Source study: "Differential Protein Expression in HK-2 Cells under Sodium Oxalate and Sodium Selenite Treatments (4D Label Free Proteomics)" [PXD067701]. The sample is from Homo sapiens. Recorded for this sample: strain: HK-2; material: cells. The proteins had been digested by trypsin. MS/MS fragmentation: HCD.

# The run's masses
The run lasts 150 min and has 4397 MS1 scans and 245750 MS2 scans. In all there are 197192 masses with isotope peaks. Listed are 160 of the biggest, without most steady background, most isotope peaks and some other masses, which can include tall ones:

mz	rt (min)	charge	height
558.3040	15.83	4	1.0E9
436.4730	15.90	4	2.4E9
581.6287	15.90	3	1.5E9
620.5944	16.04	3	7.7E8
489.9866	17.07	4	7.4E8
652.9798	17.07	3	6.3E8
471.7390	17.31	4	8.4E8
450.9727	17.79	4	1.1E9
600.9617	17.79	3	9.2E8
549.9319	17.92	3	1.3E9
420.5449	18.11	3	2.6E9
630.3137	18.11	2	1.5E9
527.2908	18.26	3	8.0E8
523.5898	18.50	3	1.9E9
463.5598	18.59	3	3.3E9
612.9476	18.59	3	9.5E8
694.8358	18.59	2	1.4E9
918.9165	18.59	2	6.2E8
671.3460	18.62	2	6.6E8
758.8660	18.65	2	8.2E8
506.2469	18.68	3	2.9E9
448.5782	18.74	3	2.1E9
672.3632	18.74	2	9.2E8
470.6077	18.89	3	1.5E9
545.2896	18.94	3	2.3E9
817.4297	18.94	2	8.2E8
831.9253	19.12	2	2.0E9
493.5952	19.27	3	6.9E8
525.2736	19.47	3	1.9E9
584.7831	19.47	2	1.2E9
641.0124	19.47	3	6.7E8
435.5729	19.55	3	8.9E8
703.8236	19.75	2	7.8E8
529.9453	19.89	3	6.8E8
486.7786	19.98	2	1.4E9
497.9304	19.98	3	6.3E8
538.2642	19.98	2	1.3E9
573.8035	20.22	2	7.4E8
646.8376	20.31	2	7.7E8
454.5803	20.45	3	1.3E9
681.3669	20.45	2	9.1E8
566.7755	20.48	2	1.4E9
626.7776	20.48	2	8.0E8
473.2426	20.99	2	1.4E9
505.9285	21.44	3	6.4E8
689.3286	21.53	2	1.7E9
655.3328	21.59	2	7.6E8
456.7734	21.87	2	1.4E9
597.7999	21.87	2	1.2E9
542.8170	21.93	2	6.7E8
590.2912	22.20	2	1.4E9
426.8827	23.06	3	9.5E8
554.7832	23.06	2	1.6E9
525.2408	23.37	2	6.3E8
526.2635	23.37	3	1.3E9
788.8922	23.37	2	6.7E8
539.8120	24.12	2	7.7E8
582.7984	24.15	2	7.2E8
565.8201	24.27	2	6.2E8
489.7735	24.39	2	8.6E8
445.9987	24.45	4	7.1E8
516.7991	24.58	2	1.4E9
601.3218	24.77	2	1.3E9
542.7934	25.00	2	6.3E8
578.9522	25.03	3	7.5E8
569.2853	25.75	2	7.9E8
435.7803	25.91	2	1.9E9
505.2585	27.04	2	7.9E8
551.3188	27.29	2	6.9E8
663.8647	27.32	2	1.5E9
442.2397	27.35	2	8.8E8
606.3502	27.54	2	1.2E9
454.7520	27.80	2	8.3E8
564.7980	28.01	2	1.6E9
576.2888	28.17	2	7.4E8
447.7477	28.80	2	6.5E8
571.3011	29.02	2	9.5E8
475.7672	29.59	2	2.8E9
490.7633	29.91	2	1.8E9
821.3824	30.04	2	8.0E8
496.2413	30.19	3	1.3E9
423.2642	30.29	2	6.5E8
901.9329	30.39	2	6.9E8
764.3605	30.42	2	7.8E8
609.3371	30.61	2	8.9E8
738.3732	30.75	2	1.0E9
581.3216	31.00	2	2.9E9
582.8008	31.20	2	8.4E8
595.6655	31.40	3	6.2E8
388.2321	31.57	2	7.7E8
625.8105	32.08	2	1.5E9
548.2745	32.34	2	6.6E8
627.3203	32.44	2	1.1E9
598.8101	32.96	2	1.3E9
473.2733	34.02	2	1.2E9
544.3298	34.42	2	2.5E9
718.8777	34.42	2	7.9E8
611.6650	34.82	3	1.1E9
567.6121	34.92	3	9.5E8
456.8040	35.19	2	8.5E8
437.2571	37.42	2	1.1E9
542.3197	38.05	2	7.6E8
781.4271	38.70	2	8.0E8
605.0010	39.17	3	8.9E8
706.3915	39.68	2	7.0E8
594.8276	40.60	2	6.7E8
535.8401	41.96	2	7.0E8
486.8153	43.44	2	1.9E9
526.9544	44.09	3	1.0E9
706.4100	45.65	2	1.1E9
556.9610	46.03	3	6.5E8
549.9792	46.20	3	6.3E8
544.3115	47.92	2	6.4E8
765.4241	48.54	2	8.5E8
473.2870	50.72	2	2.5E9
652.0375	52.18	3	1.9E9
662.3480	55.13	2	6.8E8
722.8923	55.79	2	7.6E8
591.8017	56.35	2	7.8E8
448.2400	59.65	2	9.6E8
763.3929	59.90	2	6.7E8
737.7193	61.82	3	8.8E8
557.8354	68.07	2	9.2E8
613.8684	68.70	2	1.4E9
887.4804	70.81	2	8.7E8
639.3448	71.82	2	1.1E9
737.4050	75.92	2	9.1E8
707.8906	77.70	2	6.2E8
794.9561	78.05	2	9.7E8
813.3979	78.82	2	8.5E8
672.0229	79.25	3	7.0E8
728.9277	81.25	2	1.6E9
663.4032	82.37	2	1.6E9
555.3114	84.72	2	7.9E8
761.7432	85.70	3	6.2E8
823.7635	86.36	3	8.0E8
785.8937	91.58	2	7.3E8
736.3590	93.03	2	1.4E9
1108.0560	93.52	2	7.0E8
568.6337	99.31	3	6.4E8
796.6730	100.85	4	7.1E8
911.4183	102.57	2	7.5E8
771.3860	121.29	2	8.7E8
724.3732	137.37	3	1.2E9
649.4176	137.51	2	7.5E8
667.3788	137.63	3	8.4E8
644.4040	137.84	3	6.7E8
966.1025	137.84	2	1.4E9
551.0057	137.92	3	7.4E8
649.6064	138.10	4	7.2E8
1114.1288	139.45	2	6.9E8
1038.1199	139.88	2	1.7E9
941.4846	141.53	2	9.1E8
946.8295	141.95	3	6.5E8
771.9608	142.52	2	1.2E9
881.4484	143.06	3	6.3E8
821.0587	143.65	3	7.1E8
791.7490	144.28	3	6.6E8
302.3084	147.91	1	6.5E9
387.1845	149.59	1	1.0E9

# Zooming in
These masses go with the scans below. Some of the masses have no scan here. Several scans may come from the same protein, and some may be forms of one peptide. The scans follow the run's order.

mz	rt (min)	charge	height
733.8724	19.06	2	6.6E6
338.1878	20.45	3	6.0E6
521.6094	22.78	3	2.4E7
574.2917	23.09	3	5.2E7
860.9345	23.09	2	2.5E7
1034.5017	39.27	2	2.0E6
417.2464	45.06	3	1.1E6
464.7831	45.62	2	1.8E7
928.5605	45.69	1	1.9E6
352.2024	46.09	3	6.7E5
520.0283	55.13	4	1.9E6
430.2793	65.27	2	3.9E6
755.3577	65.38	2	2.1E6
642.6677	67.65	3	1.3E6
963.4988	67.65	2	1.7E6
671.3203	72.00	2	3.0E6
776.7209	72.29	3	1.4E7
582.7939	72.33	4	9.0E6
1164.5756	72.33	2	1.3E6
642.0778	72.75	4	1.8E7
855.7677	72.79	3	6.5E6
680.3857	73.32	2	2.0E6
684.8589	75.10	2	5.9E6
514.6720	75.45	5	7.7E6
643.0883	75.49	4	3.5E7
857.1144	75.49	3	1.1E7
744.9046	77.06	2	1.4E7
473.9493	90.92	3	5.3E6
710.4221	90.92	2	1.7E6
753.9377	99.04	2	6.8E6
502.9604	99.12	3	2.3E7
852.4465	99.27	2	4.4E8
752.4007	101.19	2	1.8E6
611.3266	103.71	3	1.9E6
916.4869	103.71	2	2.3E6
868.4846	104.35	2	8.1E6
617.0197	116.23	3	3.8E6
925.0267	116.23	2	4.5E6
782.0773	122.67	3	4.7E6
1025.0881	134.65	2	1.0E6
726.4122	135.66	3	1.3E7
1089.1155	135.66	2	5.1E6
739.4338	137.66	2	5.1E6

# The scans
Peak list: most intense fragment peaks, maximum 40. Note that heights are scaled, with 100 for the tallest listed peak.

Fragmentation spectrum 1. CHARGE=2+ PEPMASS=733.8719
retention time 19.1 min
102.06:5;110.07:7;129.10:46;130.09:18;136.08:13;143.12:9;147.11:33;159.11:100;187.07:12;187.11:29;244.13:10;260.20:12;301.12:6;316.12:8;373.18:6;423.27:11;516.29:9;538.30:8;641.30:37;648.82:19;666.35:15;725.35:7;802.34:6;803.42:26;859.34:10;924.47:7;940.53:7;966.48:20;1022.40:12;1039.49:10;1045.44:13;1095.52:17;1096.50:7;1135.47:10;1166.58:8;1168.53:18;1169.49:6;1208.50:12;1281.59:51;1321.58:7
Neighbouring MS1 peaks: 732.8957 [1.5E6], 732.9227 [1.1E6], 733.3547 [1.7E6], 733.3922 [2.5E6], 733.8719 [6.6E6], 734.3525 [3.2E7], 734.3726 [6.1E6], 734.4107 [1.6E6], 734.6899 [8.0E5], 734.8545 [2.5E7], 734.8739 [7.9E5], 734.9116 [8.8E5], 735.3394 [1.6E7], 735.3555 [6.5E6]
Best hit: GIKEDTEEYNLR, 55% / KDGAM(ox)FFHWRR, 5% / other, 40%
Source protein: Heterogeneous nuclear ribonucleoprotein A3 (HNRNPA3, P51991), if the peptide is right
Fragment annotation, taking the likeliest candidate: y10^2+ at 648.82, y9 at 1168.53, Y immonium at 136.08, a2 at 143.12, precursor-NH3^2+ at 725.35, E immonium at 102.06

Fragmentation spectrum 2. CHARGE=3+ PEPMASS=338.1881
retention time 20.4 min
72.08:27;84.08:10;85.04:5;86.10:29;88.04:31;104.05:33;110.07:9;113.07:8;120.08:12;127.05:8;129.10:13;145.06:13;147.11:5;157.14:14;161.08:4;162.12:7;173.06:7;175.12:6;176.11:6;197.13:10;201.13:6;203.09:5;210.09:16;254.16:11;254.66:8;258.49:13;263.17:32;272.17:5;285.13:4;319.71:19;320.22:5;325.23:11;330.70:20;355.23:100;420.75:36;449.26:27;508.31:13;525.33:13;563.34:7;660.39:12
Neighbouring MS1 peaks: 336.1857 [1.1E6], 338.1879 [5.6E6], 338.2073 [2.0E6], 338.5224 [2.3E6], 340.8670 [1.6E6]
Best hit: DGMALPRPR, 99%
Source protein: Major vault protein (MVP, Q14764)
Fragment annotation: y6^2+ at 355.23, y7^2+ at 420.75, M immonium at 104.05, y4^2+ at 263.17, a1 at 88.04, L/I immonium at 86.10, y8^2+ at 449.26, y5^2+ at 319.71, a2 at 145.06, y4-NH3 at 508.31, y4 at 525.33, y2-H2O at 254.16, y4-NH3^2+ at 254.66, b2 at 173.06, y1 at 175.12, internal MA at 203.09, y2 at 272.17

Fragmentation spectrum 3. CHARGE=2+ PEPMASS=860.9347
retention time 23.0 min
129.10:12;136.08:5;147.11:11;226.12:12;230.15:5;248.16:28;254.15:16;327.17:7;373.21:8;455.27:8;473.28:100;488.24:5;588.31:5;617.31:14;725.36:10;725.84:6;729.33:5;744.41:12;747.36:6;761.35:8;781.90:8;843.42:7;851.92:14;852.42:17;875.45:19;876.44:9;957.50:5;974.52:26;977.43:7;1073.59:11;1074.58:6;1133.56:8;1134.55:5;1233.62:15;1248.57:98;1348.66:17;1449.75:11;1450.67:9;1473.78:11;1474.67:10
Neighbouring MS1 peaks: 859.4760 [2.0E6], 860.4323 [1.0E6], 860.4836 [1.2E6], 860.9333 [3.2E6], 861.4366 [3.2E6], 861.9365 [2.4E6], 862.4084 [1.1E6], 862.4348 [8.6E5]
Best hit: GTLTDC(cam)VVMRDPQTK, 99%
Source protein: Heterogeneous nuclear ribonucleoprotein A3 (HNRNPA3, P51991)
Fragment annotation: y4 at 473.28, y2 at 248.16, y8 at 974.52, y7 at 875.45, y11 at 1348.66, precursor-NH3^2+ at 852.42, b3-H2O at 254.15, y10 at 1233.62, precursor-H2O^2+ at 851.92, y10^2+ at 617.31, y6 at 744.41, internal PQ at 226.12, y1-H2O at 129.10, y9 at 1073.59, y1 at 147.11, y12^2+ at 725.36, y13^2+ at 781.90, b4 at 373.21, b10 at 1133.56, y4-H2O at 455.27, internal PQT at 327.17, y2-H2O at 230.15, b7-H2O at 729.33, y5 at 588.31, b5 at 488.24, y8-NH3 at 957.50

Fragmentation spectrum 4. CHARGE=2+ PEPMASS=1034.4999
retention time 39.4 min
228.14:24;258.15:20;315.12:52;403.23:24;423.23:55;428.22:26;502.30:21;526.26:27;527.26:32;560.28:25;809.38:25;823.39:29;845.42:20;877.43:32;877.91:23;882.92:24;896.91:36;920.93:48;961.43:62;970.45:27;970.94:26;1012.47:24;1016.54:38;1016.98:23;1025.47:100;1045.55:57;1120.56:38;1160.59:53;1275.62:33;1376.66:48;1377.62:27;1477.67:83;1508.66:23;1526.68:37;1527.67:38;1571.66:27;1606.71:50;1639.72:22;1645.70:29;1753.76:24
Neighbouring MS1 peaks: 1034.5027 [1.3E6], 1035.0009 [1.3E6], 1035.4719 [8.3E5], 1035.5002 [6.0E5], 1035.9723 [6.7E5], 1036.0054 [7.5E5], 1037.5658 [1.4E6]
Best hit: GGLSFETTDDSLREHFEK, 99%
Source protein: Heterogeneous nuclear ribonucleoprotein A3 (HNRNPA3, P51991)
Fragment annotation: precursor-H2O^2+ at 1025.47, y12 at 1477.67, b17^2+ at 961.43, y8 at 1045.55, y3 at 423.23, y9 at 1160.59, y13 at 1606.71, y15^2+ at 920.93, y11 at 1376.66, b16^2+ at 896.91, y10 at 1275.62, b15^2+ at 823.39, y4 at 560.28, b3 at 228.14, b14 at 1508.66, y2-H2O at 258.15, y6 at 845.42

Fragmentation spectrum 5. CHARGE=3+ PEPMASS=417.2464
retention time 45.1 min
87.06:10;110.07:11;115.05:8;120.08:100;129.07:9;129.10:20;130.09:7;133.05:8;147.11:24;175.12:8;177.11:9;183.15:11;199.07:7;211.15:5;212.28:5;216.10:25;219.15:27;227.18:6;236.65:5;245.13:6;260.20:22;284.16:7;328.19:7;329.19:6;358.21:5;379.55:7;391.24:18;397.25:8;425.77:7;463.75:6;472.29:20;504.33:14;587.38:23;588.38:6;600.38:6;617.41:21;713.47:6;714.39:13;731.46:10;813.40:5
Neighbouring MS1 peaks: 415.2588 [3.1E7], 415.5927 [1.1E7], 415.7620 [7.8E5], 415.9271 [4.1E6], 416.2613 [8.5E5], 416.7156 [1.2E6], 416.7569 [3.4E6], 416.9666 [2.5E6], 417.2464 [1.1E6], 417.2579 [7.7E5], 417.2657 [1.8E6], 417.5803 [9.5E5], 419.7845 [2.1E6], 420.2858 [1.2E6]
Best hit: LPILVHC(cam)LER, 55% / KQKSSWLMLK as its M+1 isotope, 5% / other, 40%
Source protein: Importin subunit alpha-3 (KPNA4, O00629), if the peptide is right
Fragment annotation, taking the likeliest candidate: a2 at 183.15, H immonium at 110.07, y1 at 175.12, y9^3+ at 379.55, y7^2+ at 463.75, b2 at 211.15, y6 at 813.40

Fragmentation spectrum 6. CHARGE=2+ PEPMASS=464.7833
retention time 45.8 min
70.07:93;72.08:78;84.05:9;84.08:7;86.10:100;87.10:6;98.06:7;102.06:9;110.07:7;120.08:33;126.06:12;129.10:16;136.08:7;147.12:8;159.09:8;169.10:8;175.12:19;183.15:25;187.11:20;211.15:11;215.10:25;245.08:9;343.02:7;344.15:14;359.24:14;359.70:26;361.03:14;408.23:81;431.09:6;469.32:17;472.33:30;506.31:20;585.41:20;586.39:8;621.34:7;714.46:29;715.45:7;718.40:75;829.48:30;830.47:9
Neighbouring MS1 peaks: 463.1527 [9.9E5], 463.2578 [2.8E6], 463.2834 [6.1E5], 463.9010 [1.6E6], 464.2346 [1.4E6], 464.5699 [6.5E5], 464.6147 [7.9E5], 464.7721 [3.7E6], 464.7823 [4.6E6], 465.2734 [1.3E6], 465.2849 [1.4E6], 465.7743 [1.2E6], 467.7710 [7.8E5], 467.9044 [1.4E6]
Best hit: VDELLAIR, 99%
Source protein: Lysosome-associated membrane glycoprotein 2 (LAMP2, P13473)
Fragment annotation: L/I immonium at 86.10, V immonium at 72.08, y4 at 472.33, y7 at 829.48, y6 at 714.46, b2 at 215.10, y5 at 585.41, a2 at 187.11, y1 at 175.12, b3 at 344.15, y3 at 359.24, internal DE at 245.08, E-H2O immonium at 84.05, E immonium at 102.06, L/I immonium isotope at 87.10

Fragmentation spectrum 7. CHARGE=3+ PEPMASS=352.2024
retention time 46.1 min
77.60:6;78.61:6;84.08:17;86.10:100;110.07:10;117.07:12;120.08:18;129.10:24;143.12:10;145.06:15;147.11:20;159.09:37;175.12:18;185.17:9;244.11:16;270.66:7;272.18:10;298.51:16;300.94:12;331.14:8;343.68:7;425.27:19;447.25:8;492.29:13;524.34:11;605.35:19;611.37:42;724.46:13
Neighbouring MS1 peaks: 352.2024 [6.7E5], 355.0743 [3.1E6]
Best hit: SGWLSVLHR, 99%
Source protein: Protocadherin-7 (PCDH7, O60245)
Fragment annotation: L/I immonium at 86.10, y5 at 611.37, W immonium at 159.09, y3 at 425.27, y1 at 175.12, internal GW at 244.11, b2 at 145.06, y6 at 724.46, a2 at 117.07, y4 at 524.34, H immonium at 110.07

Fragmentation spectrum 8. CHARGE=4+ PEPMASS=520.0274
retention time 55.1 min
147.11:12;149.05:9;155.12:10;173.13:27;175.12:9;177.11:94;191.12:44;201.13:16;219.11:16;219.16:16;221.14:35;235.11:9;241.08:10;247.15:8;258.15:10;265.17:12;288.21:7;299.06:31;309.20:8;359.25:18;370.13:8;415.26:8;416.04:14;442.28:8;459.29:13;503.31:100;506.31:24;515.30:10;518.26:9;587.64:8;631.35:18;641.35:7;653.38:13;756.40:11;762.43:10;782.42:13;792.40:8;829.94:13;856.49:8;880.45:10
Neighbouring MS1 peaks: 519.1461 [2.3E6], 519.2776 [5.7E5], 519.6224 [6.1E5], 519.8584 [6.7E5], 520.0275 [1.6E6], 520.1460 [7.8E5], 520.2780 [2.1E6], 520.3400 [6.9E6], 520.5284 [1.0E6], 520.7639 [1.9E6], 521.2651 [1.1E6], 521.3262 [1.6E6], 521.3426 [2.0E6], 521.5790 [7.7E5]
Best hit: AFVTFDDHDTVDKIVVQK, 70% / other, 30%
Source protein: Heterogeneous nuclear ribonucleoprotein A3 (HNRNPA3, P51991), if the peptide is right
Fragment annotation: a2 at 191.12, y9-H2O^2+ at 506.31, b2 at 219.11, y14^2+ at 829.94, y1 at 147.11, y13^2+ at 756.40, y15^2+ at 880.45, y2-NH3 at 258.15, y7^2+ at 415.26, y11^2+ at 641.35

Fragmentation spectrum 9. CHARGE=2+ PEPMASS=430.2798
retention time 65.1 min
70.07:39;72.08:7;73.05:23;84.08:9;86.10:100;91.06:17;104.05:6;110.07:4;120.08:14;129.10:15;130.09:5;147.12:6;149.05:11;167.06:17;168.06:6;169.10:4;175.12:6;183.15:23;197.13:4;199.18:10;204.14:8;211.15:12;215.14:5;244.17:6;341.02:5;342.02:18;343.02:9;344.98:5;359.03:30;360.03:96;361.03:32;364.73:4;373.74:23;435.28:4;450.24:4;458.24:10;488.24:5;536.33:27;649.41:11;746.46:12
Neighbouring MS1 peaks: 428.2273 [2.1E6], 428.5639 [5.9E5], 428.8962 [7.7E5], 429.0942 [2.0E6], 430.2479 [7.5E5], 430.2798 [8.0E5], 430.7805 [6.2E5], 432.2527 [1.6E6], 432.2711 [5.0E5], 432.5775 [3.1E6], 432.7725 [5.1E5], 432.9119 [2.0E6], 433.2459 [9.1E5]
Best hit: IPITFLR, 95%
Source protein: Importin subunit alpha-3 (KPNA4, O00629) (or a close relative)
Fragment annotation: L/I immonium at 86.10, P immonium at 70.07, y4 at 536.33, a2 at 183.15, y6^2+ at 373.74, F immonium at 120.08, b2 at 211.15, y6 at 746.46, y5 at 649.41, y1 at 175.12, internal IT at 215.14, internal IT-H2O at 197.13, y6-H2O^2+ at 364.73, y3 at 435.28

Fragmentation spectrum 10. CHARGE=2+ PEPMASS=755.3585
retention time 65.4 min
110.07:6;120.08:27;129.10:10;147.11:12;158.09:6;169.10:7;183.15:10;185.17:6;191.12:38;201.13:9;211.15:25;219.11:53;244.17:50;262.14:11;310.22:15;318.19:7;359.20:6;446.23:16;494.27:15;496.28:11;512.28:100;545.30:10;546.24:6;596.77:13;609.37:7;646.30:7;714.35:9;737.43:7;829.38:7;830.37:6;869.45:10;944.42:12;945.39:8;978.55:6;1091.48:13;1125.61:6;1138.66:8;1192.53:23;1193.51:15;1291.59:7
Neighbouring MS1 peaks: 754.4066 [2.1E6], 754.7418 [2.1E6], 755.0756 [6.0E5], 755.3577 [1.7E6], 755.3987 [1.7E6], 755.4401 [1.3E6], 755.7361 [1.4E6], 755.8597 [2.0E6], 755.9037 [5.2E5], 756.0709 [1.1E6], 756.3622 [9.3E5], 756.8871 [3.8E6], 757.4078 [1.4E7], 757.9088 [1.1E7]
Best hit: AFVTFDDHDTVDK, 99%
Source protein: Heterogeneous nuclear ribonucleoprotein A3 (HNRNPA3, P51991)
Fragment annotation: b2 at 219.11, a2 at 191.12, F immonium at 120.08, y10 at 1192.53, y9 at 1091.48, y10^2+ at 596.77, y1 at 147.11, y8 at 944.42, y2 at 262.14, y1-H2O at 129.10, y6 at 714.35, y7 at 829.38, b3 at 318.19, y11^2+ at 646.30, y11 at 1291.59, H immonium at 110.07, y9^2+ at 546.24

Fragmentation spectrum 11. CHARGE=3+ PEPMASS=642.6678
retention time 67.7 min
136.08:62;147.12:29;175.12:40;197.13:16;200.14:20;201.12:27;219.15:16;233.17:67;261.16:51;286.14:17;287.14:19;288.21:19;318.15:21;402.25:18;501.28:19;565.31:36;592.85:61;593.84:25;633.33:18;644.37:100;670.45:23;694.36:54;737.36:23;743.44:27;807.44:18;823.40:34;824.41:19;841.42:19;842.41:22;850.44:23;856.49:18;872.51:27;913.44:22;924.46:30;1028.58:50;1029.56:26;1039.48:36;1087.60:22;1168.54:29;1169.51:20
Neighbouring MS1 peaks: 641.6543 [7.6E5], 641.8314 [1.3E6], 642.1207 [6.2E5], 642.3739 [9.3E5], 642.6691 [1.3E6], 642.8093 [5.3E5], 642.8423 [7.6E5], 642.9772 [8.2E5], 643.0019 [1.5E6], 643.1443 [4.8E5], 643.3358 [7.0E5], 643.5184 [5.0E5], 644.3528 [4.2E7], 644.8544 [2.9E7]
Best hit: IFVGGIK(carb)EDTEEYNLR, 90%
Source protein: Heterogeneous nuclear ribonucleoprotein A3 (HNRNPA3, P51991)
Fragment annotation: a2 at 233.17, Y immonium at 136.08, y5 at 694.36, b2 at 261.16, y1 at 175.12, y4 at 565.31, y8 at 1039.48, y6 at 823.40, y7 at 924.46, y9 at 1168.54, y2 at 288.21, y14-H2O^2+ at 824.41, y3 at 402.25

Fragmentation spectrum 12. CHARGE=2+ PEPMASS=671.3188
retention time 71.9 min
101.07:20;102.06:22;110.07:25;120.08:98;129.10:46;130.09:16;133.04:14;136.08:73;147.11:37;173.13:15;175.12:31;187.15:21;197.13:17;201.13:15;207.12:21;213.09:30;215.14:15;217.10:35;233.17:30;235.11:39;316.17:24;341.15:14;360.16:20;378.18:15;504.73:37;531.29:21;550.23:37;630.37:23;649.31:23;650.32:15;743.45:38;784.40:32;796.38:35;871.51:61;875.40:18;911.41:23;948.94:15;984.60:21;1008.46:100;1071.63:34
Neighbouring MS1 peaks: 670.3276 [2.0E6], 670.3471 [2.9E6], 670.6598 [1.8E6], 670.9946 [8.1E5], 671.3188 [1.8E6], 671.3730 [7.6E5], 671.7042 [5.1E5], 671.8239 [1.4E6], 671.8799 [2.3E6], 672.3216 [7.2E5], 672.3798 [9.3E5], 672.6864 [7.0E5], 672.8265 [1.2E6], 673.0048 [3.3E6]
Best hit: FSVPDFVGDAC(cam)K, 99%
Source protein: Major vault protein (MVP, Q14764)
Fragment annotation: y9 at 1008.46, F immonium at 120.08, y1-H2O at 129.10, b2 at 235.11, y1 at 147.11, y9^2+ at 504.73, y7 at 796.38, b2-H2O at 217.10, internal PD at 213.09, b3-H2O at 316.17, y6 at 649.31, y8 at 911.41, a2 at 207.12, internal PDF at 360.16, internal VP at 197.13, y1-NH3 at 130.09, y3 at 378.18, C(cam) immonium at 133.04

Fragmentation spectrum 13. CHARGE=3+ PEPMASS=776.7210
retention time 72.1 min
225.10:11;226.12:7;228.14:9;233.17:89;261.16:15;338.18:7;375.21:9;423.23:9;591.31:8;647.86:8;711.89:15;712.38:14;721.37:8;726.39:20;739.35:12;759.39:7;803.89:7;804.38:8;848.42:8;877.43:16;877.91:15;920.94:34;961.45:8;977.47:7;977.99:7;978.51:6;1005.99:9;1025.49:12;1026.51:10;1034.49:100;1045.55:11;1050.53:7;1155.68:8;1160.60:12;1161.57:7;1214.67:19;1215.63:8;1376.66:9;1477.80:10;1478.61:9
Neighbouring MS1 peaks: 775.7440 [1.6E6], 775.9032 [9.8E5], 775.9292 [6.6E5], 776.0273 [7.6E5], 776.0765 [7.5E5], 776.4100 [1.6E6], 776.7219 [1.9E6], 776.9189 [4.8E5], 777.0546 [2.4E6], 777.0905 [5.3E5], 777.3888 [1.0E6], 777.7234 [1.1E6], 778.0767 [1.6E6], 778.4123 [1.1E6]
Against scan 4, the neutral mass is about 260.16 Da heavier. Recurring here: scan 4's y3, y8, y9, y11 and y15^2+.
Best hit: FIGGLSFETTDDSLREHFEK, 90%
Source protein: Heterogeneous nuclear ribonucleoprotein A3 (HNRNPA3, P51991)
Fragment annotation: y18^2+ at 1034.49, a2 at 233.17, y15^2+ at 920.94, b2 at 261.16, y18-H2O^2+ at 1025.49, y9 at 1160.60, y12^2+ at 739.35, y8 at 1045.55, internal IGG at 228.14, y3 at 423.23, y17^2+ at 1005.99, b4 at 375.21, y11 at 1376.66, y16^2+ at 977.47, y13^2+ at 803.89

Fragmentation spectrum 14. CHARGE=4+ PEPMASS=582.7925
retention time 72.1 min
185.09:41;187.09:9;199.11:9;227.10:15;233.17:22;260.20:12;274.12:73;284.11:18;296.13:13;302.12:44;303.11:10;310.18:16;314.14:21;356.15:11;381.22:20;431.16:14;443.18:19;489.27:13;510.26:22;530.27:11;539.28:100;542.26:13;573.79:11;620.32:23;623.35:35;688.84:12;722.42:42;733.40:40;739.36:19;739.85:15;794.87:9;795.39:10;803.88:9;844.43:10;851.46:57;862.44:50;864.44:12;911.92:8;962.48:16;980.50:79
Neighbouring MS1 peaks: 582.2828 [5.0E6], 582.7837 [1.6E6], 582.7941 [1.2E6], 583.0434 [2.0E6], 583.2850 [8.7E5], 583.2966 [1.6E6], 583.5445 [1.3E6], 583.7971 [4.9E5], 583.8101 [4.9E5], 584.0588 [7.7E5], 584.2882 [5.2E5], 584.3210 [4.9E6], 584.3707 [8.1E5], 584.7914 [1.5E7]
Best hit: FIGGLSFETTDDSLREHFEK, 60% / other, 40%
Source protein: Heterogeneous nuclear ribonucleoprotein A3 (HNRNPA3, P51991), if the peptide is right
Fragment annotation: a2 at 233.17, y12^2+ at 739.36, y11^2+ at 688.84, y13^2+ at 803.88, y13-H2O^2+ at 794.87, y15-H2O^2+ at 911.92

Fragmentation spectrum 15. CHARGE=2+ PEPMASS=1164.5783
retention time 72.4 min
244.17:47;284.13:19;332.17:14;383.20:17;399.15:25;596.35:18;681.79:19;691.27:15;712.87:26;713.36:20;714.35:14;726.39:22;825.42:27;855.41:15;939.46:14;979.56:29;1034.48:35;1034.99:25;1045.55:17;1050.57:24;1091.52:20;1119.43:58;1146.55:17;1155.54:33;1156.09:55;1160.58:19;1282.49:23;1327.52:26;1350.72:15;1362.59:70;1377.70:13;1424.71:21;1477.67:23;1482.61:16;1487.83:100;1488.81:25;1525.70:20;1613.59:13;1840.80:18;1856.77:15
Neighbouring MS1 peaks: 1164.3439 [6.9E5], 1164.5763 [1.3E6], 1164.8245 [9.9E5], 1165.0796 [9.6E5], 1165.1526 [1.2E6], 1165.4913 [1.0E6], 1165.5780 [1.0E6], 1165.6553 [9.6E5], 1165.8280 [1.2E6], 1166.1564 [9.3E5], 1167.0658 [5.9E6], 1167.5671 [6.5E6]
Same neutral mass as scan 13, at another charge and at about the same time. Shared peaks include scan 13's y8, y9 and y18^2+.
Best hit: FIGGLSFETTDDSLREHFEK, 90%
Source protein: Heterogeneous nuclear ribonucleoprotein A3 (HNRNPA3, P51991)
Fragment annotation: y18^2+ at 1034.48, precursor-H2O^2+ at 1155.54, y12 at 1477.67, b19^2+ at 1091.52, y9 at 1160.58, y15 at 1840.80, y8 at 1045.55

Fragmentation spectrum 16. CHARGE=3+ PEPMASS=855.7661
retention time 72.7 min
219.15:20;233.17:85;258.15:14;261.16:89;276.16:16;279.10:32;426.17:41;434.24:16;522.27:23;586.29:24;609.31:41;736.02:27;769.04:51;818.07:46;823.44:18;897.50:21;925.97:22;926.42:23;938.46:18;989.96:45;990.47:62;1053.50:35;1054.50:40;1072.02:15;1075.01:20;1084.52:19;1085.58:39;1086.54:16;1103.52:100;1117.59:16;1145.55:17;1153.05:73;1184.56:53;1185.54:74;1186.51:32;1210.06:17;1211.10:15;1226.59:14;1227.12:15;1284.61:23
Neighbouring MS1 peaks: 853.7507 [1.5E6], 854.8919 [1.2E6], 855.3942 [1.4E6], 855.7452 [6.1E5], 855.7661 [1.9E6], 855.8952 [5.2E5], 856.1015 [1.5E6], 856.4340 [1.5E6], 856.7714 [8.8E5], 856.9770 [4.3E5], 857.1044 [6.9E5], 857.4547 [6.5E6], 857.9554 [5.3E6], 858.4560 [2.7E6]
Best hit: IFVGGIKEDTEEYNLRDYFEK, 99%
Source protein: Heterogeneous nuclear ribonucleoprotein A3 (HNRNPA3, P51991)
Fragment annotation: y18^2+ at 1103.52, b2 at 261.16, a2 at 233.17, y19^2+ at 1153.05, b17^2+ at 990.47, y20^3+ at 818.07, y15^2+ at 989.96, y4 at 586.29, b10-NH3^2+ at 522.27, y17^2+ at 1075.01, y8 at 1084.52, b20^2+ at 1210.06, b19^2+ at 1145.55, y2 at 276.16, b18^2+ at 1072.02, y20^2+ at 1226.59

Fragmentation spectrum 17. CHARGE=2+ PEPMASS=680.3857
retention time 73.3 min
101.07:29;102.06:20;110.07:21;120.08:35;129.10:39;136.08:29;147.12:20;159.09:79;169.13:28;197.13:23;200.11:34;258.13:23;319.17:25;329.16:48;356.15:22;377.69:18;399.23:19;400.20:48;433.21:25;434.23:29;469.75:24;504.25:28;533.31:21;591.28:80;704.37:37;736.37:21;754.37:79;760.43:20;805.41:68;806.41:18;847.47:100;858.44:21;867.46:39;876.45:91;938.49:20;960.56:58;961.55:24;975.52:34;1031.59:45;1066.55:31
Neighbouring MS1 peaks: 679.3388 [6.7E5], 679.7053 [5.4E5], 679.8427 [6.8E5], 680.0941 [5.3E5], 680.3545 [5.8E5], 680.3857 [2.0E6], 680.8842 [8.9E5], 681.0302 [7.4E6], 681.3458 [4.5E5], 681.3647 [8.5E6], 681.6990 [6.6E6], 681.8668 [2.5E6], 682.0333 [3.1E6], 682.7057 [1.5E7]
Best hit: AAWAISNLTISGR, 99%
Source protein: Importin subunit alpha-3 (KPNA4, O00629) (or a close relative)
Fragment annotation: y8 at 847.47, W immonium at 159.09, y9 at 960.56, b3 at 329.16, b4 at 400.20, y10 at 1031.59, y5 at 533.31, y7 at 760.43

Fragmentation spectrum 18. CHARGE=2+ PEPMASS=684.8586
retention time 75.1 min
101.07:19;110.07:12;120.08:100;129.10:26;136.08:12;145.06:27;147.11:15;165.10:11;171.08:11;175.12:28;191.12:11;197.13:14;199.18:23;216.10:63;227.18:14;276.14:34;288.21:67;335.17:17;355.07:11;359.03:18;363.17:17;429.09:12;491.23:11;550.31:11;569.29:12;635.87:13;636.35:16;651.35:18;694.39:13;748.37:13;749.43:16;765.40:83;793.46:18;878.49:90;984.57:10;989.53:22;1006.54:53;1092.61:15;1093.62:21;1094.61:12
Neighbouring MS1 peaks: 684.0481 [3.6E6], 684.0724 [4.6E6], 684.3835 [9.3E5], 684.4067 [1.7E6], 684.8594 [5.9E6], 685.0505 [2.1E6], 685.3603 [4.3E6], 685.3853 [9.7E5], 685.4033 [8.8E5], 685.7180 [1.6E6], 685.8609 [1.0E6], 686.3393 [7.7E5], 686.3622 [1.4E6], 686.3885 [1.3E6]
Best hit: SGAFQINTFDLR, 99%
Source protein: Lysosome-associated membrane glycoprotein 2 (LAMP2, P13473)
Fragment annotation: F immonium at 120.08, y7 at 878.49, y6 at 765.40, y2 at 288.21, b3 at 216.10, y8 at 1006.54, internal FQ at 276.14, y1 at 175.12, b2 at 145.06, y8-NH3 at 989.53, Q immonium at 101.07, y5 at 651.35, b4 at 363.17, a4 at 335.17, y6-NH3 at 748.37, b5 at 491.23, y4 at 550.31

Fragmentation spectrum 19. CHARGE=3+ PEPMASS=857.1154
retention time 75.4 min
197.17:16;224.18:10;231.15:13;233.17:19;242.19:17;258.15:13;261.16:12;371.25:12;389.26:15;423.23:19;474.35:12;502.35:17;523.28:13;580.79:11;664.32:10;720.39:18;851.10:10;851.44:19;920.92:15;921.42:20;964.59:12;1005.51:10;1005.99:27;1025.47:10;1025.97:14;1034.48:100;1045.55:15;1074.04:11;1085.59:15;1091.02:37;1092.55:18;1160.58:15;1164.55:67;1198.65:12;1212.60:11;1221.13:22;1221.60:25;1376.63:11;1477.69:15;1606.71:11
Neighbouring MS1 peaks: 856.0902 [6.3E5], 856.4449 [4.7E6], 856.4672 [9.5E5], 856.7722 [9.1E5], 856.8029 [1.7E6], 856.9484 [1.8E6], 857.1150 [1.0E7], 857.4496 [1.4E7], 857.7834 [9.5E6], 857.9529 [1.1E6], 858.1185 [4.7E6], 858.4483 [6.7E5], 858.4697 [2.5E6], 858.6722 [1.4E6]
Relative to scan 15, this peptide measures about 241.18 Da heavier. Recurring here: scan 15's y8, y9, y12 and y18^2+.
Best hit: KLFIGGLSFETTDDSLREHFEK, 99%
Source protein: Heterogeneous nuclear ribonucleoprotein A3 (HNRNPA3, P51991)
Fragment annotation: y18^2+ at 1034.48, y20^2+ at 1164.55, y19^2+ at 1091.02, y17^2+ at 1005.99, y15^2+ isotope at 921.42, internal LF-CO at 233.17, precursor-NH3^3+ at 851.44, y3 at 423.23, b2 at 242.19, y8 at 1045.55, y12 at 1477.69, y9 at 1160.58, b3 at 389.26, y15^2+ at 920.92, y18-NH3^2+ at 1025.97, y8^2+ at 523.28, internal LF at 261.16, b3-H2O at 371.25, y13 at 1606.71, y11 at 1376.63, y9^2+ at 580.79, b19^2+ at 1074.04, y21-NH3^2+ at 1212.60, precursor-H2O^3+ at 851.10, b2-H2O at 224.18, b18^2+ at 1005.51, y18-H2O^2+ at 1025.47

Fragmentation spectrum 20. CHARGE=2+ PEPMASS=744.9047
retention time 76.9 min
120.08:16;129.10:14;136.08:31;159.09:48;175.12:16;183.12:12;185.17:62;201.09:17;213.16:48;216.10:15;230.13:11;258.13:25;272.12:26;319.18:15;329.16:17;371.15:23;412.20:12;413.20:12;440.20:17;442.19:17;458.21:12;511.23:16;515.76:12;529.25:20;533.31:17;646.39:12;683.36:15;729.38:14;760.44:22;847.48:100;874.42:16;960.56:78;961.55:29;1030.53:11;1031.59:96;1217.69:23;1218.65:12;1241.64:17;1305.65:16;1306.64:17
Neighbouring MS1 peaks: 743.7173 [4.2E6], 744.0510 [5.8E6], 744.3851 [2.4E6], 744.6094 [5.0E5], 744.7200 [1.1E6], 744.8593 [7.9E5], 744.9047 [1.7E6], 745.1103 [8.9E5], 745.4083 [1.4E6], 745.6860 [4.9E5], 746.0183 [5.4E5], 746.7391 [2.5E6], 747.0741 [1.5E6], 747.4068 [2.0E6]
Relative to scan 17, the neutral mass is about 129.04 Da heavier. Recurring here: scan 17's y5, y7, y8, y9 and y10. Shifted by that mass: that scan's b3 to 458.21 (b4 here), b4 to 529.25 (b5 here).
Best hit: EAAWAISNLTISGR, 99%
Source protein: Importin subunit alpha-3 (KPNA4, O00629) (or a close relative)
Fragment annotation: y8 at 847.48, y10 at 1031.59, y9 at 960.56, W immonium at 159.09, b3 at 272.12, internal AW at 258.13, y11 at 1217.69, y7 at 760.44, b5 at 529.25, y5 at 533.31, b2 at 201.09, b4-H2O at 440.20, internal AAW at 329.16, b5-H2O at 511.23, y1 at 175.12, y3 at 319.18, y6 at 646.39, b4 at 458.21, internal AW-CO at 230.13

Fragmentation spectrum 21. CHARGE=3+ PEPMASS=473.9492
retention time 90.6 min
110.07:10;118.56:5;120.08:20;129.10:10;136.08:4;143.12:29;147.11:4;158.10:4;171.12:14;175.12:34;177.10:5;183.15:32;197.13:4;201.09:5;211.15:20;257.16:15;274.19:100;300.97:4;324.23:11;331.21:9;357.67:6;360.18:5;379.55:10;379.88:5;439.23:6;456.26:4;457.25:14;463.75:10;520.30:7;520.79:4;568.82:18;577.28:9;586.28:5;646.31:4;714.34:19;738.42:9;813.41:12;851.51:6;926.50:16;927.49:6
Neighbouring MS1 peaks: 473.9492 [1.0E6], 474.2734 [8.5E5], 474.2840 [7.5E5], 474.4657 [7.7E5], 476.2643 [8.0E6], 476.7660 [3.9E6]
Best hit: GILPILVHC(cam)LER, 99%
Source protein: Importin subunit alpha-3 (KPNA4, O00629)
Fragment annotation: y1 at 175.12, a2 at 143.12, y5 at 714.34, y9^2+ at 568.82, y7 at 926.50, b2 at 171.12, y6 at 813.41, internal ILP at 324.23, H immonium at 110.07, y7^2+ at 463.75, y4 at 577.28, y8^2+ at 520.30, y5^2+ at 357.67, y1-NH3 at 158.10

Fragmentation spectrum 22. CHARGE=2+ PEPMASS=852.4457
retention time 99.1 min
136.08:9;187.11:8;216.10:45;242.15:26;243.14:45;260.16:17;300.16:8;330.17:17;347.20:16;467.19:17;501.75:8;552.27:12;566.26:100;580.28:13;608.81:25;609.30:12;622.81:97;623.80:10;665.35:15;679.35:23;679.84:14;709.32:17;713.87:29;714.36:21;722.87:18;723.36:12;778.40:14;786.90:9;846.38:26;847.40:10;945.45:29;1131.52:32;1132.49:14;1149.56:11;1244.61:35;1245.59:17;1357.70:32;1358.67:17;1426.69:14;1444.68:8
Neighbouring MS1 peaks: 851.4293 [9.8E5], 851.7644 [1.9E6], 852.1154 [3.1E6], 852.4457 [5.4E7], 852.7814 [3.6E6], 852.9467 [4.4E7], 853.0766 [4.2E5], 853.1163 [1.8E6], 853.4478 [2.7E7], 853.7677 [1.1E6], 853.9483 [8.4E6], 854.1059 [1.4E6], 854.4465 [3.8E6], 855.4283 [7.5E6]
Best hit: no peptide assigned

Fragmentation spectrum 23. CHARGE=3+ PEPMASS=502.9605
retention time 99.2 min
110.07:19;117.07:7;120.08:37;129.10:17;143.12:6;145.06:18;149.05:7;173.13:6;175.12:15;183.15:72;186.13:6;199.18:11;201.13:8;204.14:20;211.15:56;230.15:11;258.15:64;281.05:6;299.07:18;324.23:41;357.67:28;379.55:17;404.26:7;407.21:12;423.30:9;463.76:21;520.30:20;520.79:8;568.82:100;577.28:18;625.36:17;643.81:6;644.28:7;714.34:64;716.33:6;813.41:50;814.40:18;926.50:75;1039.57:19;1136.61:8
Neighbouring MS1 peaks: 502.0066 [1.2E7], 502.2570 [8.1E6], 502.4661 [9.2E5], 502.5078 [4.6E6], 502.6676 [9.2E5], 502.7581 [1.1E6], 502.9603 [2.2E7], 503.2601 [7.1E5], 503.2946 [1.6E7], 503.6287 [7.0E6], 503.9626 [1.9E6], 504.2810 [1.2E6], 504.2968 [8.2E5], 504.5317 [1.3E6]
Compared with scan 21, the neutral mass is about 87.03 Da heavier. Recurring here: scan 21's y4, y5, y5^2+, y6, y7, y7^2+, y8^2+ and y9^2+. Shifted by that mass: that scan's b2 to 258.15 (b3 here).
Best hit: SGILPILVHC(cam)LER, 99%
Source protein: Importin subunit alpha-3 (KPNA4, O00629)
Fragment annotation: y9^2+ at 568.82, y7 at 926.50, internal LP-CO at 183.15, b3 at 258.15, y5 at 714.34, internal LP at 211.15, y6 at 813.41, internal ILP at 324.23, y5^2+ at 357.67, y7^2+ at 463.76, y8^2+ at 520.30, y8 at 1039.57, H immonium at 110.07, b2 at 145.06, y4 at 577.28, y10^2+ at 625.36, y1 at 175.12, y6^2+ at 407.21, a3 at 230.15, internal PILV at 423.30, a2 at 117.07

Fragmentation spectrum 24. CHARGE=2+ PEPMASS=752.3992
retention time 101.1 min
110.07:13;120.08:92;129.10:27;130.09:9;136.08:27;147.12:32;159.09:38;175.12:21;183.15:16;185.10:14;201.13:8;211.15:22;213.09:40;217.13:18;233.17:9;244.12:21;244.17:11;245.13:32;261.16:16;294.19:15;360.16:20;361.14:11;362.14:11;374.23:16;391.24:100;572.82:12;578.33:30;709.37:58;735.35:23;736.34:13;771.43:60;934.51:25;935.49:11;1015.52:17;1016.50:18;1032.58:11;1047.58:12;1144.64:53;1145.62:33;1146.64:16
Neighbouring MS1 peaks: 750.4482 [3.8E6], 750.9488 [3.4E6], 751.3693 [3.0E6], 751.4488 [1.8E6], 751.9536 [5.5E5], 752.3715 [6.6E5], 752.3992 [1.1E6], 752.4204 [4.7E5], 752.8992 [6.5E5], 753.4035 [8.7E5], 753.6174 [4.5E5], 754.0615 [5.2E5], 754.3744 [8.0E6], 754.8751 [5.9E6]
Best hit: DPFPLYPGEVLEK, 99%
Source protein: Major vault protein (MVP, Q14764)
Fragment annotation: F immonium at 120.08, y7 at 771.43, y10 at 1144.64, b2 at 213.09, y1 at 147.12, Y immonium at 136.08, y1-H2O at 129.10, y8 at 934.51, b3 at 360.16, b9 at 1016.50, a2 at 185.10, y9 at 1047.58, y10^2+ at 572.82, y1-NH3 at 130.09

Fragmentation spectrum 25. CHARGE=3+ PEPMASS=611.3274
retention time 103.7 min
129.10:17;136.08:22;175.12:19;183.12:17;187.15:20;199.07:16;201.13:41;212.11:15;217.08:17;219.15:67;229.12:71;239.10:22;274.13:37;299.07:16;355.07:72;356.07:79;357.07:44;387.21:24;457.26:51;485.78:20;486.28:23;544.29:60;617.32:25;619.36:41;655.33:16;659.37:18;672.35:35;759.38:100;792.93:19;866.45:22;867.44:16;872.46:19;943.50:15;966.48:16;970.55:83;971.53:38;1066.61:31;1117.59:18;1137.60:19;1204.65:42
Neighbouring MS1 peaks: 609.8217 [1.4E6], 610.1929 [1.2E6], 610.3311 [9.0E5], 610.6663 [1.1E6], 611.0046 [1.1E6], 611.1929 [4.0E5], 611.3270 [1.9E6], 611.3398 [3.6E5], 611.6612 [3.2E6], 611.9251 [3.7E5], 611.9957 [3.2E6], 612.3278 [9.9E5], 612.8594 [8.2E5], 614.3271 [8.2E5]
Best hit: IC(cam)LVMLETLSQSPQGR, 99%
Source protein: Poly(rC)-binding protein 1 (PCBP1, Q15365)
Fragment annotation: y7 at 759.38, y5 at 544.29, y4 at 457.26, b2 at 274.13, y6 at 672.35, b5 at 617.32, b3 at 387.21, b4 at 486.28, y1 at 175.12, y8 at 872.46, y6-NH3 at 655.33

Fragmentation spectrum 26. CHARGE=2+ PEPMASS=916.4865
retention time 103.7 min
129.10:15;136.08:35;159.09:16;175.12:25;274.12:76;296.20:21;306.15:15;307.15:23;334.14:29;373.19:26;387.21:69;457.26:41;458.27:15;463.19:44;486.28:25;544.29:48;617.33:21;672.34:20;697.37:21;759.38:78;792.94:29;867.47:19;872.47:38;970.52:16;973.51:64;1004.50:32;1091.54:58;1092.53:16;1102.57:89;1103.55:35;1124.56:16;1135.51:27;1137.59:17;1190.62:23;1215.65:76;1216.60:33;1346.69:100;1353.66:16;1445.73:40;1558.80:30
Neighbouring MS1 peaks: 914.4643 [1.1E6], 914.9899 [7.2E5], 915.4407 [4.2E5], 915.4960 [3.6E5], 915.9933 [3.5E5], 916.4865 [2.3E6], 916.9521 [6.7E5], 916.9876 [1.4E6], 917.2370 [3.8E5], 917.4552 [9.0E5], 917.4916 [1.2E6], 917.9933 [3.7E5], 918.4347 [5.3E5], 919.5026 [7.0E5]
The same neutral mass as scan 25, in a different charge state and at about the same time. The peaks in common include that scan's b4, b5, y1, y4, y5, y6, y7 and y8.
Best hit: IC(cam)LVMLETLSQSPQGR, 99%
Source protein: Poly(rC)-binding protein 1 (PCBP1, Q15365)
Fragment annotation: y12 at 1346.69, y10 at 1102.57, y7 at 759.38, y11 at 1215.65, b2 at 274.12, b3 at 387.21, y9 at 973.51, y5 at 544.29, y4 at 457.26, y13 at 1445.73, y8 at 872.47, internal C(cam)LV at 373.19, y1 at 175.12, b4 at 486.28, b5 at 617.33, y6 at 672.34

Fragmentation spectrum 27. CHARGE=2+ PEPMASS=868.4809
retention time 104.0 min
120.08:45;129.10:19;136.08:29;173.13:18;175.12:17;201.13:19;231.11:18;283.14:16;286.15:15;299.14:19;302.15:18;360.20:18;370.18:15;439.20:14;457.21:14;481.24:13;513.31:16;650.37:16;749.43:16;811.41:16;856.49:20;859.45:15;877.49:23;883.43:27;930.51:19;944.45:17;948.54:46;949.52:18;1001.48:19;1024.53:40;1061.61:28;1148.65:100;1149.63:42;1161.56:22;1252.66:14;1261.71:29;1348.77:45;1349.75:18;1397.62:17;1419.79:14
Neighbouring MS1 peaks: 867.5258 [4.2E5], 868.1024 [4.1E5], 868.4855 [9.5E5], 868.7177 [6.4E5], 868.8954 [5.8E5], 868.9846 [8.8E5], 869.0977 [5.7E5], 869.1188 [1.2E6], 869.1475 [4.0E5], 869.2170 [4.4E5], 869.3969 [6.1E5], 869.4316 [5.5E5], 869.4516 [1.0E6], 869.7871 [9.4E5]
Best hit: TGSAASISLAQYLINAR, 99%
Source protein: Poly(rC)-binding protein 1 (PCBP1, Q15365)
Fragment annotation: y10 at 1148.65, y8 at 948.54, y12 at 1348.77, Y immonium at 136.08, y11 at 1261.71, y9 at 1061.61, y7 at 877.49, internal SI at 201.13, b4-H2O at 299.14, internal SI-CO at 173.13, y3 at 360.20, y1 at 175.12, y6 at 749.43, b10 at 859.45, b5-H2O at 370.18, y13 at 1419.79, b6-H2O at 457.21

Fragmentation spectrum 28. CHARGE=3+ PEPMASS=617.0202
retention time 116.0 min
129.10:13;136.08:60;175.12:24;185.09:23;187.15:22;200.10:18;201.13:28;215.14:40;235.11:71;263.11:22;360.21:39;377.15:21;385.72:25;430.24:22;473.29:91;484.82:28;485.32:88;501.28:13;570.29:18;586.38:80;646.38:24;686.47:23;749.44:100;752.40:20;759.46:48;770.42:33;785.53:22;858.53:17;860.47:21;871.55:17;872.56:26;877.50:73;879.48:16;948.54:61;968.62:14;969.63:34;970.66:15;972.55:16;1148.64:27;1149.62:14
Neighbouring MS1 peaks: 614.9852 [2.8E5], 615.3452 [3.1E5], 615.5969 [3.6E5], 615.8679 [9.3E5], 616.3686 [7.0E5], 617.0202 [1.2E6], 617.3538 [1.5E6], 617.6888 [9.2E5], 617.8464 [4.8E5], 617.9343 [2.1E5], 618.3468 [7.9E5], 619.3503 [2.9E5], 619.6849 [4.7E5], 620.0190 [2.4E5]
Against scan 27, this peptide measures about 113.09 Da heavier. The peaks in common include scan 27's y1, y3, y6, y7, y8 and y10. Shifted by that mass: that scan's b10 to 972.55 (b11 here).
Best hit: ITGSAASISLAQYLINAR, 99%
Source protein: Poly(rC)-binding protein 1 (PCBP1, Q15365)
Fragment annotation: y6 at 749.44, y4 at 473.29, y5 at 586.38, y7 at 877.50, y8 at 948.54, Y immonium at 136.08, b2 at 215.14, y3 at 360.21, b9-H2O at 770.42, internal SI at 201.13, y10 at 1148.64, y1 at 175.12, a2 at 187.15, y7-NH3 at 860.47, internal AQ at 200.10, b7-H2O at 570.29, b11 at 972.55, b6 at 501.28

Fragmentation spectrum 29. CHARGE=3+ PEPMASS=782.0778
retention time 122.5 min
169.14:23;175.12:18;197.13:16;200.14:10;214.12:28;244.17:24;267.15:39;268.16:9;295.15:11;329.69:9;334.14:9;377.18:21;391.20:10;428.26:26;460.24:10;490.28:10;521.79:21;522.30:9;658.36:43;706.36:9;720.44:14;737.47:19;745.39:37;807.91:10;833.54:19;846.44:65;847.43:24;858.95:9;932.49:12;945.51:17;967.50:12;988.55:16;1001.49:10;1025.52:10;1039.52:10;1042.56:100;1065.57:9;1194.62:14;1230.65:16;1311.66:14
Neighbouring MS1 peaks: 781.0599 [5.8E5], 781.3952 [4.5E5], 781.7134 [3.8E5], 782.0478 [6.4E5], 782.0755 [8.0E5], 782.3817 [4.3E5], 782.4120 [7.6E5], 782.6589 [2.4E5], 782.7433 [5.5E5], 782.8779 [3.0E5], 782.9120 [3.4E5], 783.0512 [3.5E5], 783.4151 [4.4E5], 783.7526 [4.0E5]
Best hit: not identified

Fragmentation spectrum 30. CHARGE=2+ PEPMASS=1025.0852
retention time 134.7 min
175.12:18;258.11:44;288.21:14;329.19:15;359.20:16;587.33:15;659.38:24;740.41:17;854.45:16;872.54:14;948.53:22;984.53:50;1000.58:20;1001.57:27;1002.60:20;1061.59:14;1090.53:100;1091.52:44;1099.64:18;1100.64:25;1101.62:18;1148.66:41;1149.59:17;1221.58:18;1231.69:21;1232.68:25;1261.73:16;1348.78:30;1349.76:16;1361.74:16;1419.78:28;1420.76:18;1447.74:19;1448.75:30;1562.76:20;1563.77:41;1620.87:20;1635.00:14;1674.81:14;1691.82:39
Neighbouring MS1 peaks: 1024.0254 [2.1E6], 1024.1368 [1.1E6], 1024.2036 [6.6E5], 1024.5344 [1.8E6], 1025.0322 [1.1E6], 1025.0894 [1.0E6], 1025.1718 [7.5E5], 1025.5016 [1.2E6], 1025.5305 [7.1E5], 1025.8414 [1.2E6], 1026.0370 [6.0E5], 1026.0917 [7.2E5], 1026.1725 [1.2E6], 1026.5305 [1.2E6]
Compared with scan 28, this peptide measures about 200.12 Da heavier. Recurring here: scan 28's y1, y8 and y10.
Best hit: VTITGSAASISLAQYLINAR, 85% / other, 15%
Source protein: Poly(rC)-binding protein 1 (PCBP1, Q15365)
Fragment annotation: y10 at 1148.66, y12 at 1348.78, y13 at 1419.78, y8 at 948.53, b12 at 1101.62, y1 at 175.12, y11 at 1261.73, y9 at 1061.59

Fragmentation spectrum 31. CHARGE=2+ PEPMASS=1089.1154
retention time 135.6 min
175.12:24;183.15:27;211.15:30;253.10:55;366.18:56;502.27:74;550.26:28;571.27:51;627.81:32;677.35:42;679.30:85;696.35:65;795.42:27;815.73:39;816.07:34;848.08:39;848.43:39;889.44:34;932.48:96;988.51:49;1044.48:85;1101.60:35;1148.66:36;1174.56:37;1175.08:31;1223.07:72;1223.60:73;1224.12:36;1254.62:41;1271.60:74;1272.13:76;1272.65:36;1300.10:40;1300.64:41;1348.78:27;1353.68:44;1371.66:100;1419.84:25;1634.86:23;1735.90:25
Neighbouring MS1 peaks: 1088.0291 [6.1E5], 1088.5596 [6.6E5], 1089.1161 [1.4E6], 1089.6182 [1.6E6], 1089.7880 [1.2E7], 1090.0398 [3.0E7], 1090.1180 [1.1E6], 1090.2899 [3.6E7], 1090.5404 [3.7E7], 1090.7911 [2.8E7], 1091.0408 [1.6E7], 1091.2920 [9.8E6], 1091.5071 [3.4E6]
Relative to scan 30, the neutral mass is about 128.06 Da heavier. Shared peaks include that scan's y1, y10 and y12.
Best hit: QVTITGSAASISLAQYLINAR, 90%
Source protein: Poly(rC)-binding protein 1 (PCBP1, Q15365)
Fragment annotation: y10 at 1148.66, y12 at 1348.78, y13 at 1419.84, y1 at 175.12, y16 at 1634.86
Apparently also in the isolation window: DHLPPPEEEPLVLMC(cam)GPPPMIQYAC(cam)LPNLDHVGHPTER (4+), giving b2 at 253.10, b3 at 366.18, y4 at 502.27, y6 at 696.35, y7 at 795.42, y8 at 932.48, b9 at 1044.48, b11 at 1254.62, b12 at 1353.68

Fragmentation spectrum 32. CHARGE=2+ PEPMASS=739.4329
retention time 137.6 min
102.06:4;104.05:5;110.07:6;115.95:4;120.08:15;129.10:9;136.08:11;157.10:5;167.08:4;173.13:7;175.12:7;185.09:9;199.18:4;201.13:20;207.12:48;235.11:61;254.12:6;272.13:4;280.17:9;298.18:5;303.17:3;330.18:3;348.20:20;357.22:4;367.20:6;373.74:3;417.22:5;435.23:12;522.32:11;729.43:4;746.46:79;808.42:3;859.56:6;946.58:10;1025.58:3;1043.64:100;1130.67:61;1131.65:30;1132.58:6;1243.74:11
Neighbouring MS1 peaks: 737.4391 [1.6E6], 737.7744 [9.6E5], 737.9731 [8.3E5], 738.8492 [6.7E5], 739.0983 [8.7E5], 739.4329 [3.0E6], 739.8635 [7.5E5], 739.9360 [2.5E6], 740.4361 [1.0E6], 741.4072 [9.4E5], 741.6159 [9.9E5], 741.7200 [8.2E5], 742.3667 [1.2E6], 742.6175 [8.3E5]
Relative to scan 9, this peptide measures about 618.31 Da heavier. Shared peaks include that scan's y1, y6 and y6^2+.
Best hit: SFISPSIPITFLR, 99%
Source protein: Importin subunit alpha-3 (KPNA4, O00629) (or a close relative)
Fragment annotation: y9 at 1043.64, y6 at 746.46, b2 at 235.11, y10 at 1130.67, a2 at 207.12, internal IS at 201.13, b3 at 348.20, F immonium at 120.08, b4 at 435.23, y9^2+ at 522.32, y8 at 946.58, internal SP at 185.09, internal ISP-H2O at 280.17, y1 at 175.12, internal IS-CO at 173.13, internal SPS-H2O at 254.12, internal ISP at 298.18, internal SP-CO at 157.10, b4-H2O at 417.22, internal SPS at 272.13, internal SP-H2O at 167.08, b3-H2O at 330.18, b10-H2O at 1025.58, y6^2+ at 373.74

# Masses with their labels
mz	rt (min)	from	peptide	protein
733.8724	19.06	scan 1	GIKEDTEEYNLR (uncertain)	HNRNPA3, if the peptide is right
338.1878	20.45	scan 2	DGMALPRPR	MVP
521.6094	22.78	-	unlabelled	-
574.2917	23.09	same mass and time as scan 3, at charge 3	GTLTDC(cam)VVMRDPQTK	HNRNPA3
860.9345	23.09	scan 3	GTLTDC(cam)VVMRDPQTK	HNRNPA3
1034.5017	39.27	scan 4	GGLSFETTDDSLREHFEK	HNRNPA3
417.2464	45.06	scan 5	LPILVHC(cam)LER (uncertain)	KPNA4, if the peptide is right
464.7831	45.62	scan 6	VDELLAIR	LAMP2
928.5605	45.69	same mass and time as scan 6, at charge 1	VDELLAIR	LAMP2
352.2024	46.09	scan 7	SGWLSVLHR	PCDH7
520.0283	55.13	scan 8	AFVTFDDHDTVDKIVVQK (uncertain)	HNRNPA3, if the peptide is right
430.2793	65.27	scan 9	IPITFLR	KPNA4 (or a close relative)
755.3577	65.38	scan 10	AFVTFDDHDTVDK	HNRNPA3
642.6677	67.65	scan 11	IFVGGIK(carb)EDTEEYNLR	HNRNPA3
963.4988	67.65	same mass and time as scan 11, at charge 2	IFVGGIK(carb)EDTEEYNLR	HNRNPA3
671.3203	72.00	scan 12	FSVPDFVGDAC(cam)K	MVP
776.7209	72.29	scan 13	FIGGLSFETTDDSLREHFEK	HNRNPA3
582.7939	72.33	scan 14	FIGGLSFETTDDSLREHFEK (uncertain)	HNRNPA3, if the peptide is right
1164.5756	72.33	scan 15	FIGGLSFETTDDSLREHFEK	HNRNPA3
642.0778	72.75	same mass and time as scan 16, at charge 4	IFVGGIKEDTEEYNLRDYFEK	HNRNPA3
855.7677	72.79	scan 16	IFVGGIKEDTEEYNLRDYFEK	HNRNPA3
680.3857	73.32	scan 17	AAWAISNLTISGR	KPNA4 (or a close relative)
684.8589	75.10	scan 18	SGAFQINTFDLR	LAMP2
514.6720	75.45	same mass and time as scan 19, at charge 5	KLFIGGLSFETTDDSLREHFEK	HNRNPA3
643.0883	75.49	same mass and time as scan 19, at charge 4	KLFIGGLSFETTDDSLREHFEK	HNRNPA3
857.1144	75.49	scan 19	KLFIGGLSFETTDDSLREHFEK	HNRNPA3
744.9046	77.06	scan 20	EAAWAISNLTISGR	KPNA4 (or a close relative)
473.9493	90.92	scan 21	GILPILVHC(cam)LER	KPNA4
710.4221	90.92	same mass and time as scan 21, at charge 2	GILPILVHC(cam)LER	KPNA4
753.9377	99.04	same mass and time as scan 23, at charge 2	SGILPILVHC(cam)LER	KPNA4
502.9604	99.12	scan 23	SGILPILVHC(cam)LER	KPNA4
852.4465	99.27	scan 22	unlabelled	-
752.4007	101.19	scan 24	DPFPLYPGEVLEK	MVP
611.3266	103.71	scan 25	IC(cam)LVMLETLSQSPQGR	PCBP1
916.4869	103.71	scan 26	IC(cam)LVMLETLSQSPQGR	PCBP1
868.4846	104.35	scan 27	TGSAASISLAQYLINAR	PCBP1
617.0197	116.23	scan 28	ITGSAASISLAQYLINAR	PCBP1
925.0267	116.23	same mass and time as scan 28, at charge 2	ITGSAASISLAQYLINAR	PCBP1
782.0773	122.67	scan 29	unlabelled	-
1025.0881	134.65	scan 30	VTITGSAASISLAQYLINAR	PCBP1
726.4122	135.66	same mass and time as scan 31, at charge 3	QVTITGSAASISLAQYLINAR	PCBP1
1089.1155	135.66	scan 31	QVTITGSAASISLAQYLINAR	PCBP1
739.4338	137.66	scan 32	SFISPSIPITFLR	KPNA4 (or a close relative)

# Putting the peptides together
- Scans 2, 12 and 24: 3 peptides of Major vault protein (MVP, Q14764). These scans cover residues 95-107, 562-573 and 615-623 of its 893 residues.
- Scans 3, 4, 10, 11, 13, 15, 16 and 19: 7 peptides of Heterogeneous nuclear ribonucleoprotein A3 (HNRNPA3, P51991). These scans cover residues 36-57, 59-73, 128-148 and 170-182 of its 378 residues. Scans 1, 8 and 14 may belong here too.
- Scans 6 and 18: 2 peptides of Lysosome-associated membrane glycoprotein 2 (LAMP2, P13473). These scans cover residues 137-144 and 340-351 of its 410 residues.
- Scans 9, 17, 20, 21, 23 and 32: 6 peptides of Importin subunit alpha-3 (KPNA4, O00629). These scans cover residues 113-125, 206-218 and 387-400 of its 521 residues. 4 of the peptides could also come from a close relative. Scan 5 may belong here too.
- Scans 25, 26, 27, 28, 30 and 31: 5 peptides of Poly(rC)-binding protein 1 (PCBP1, Q15365). These scans cover residues 162-177 and 326-346 of its 356 residues.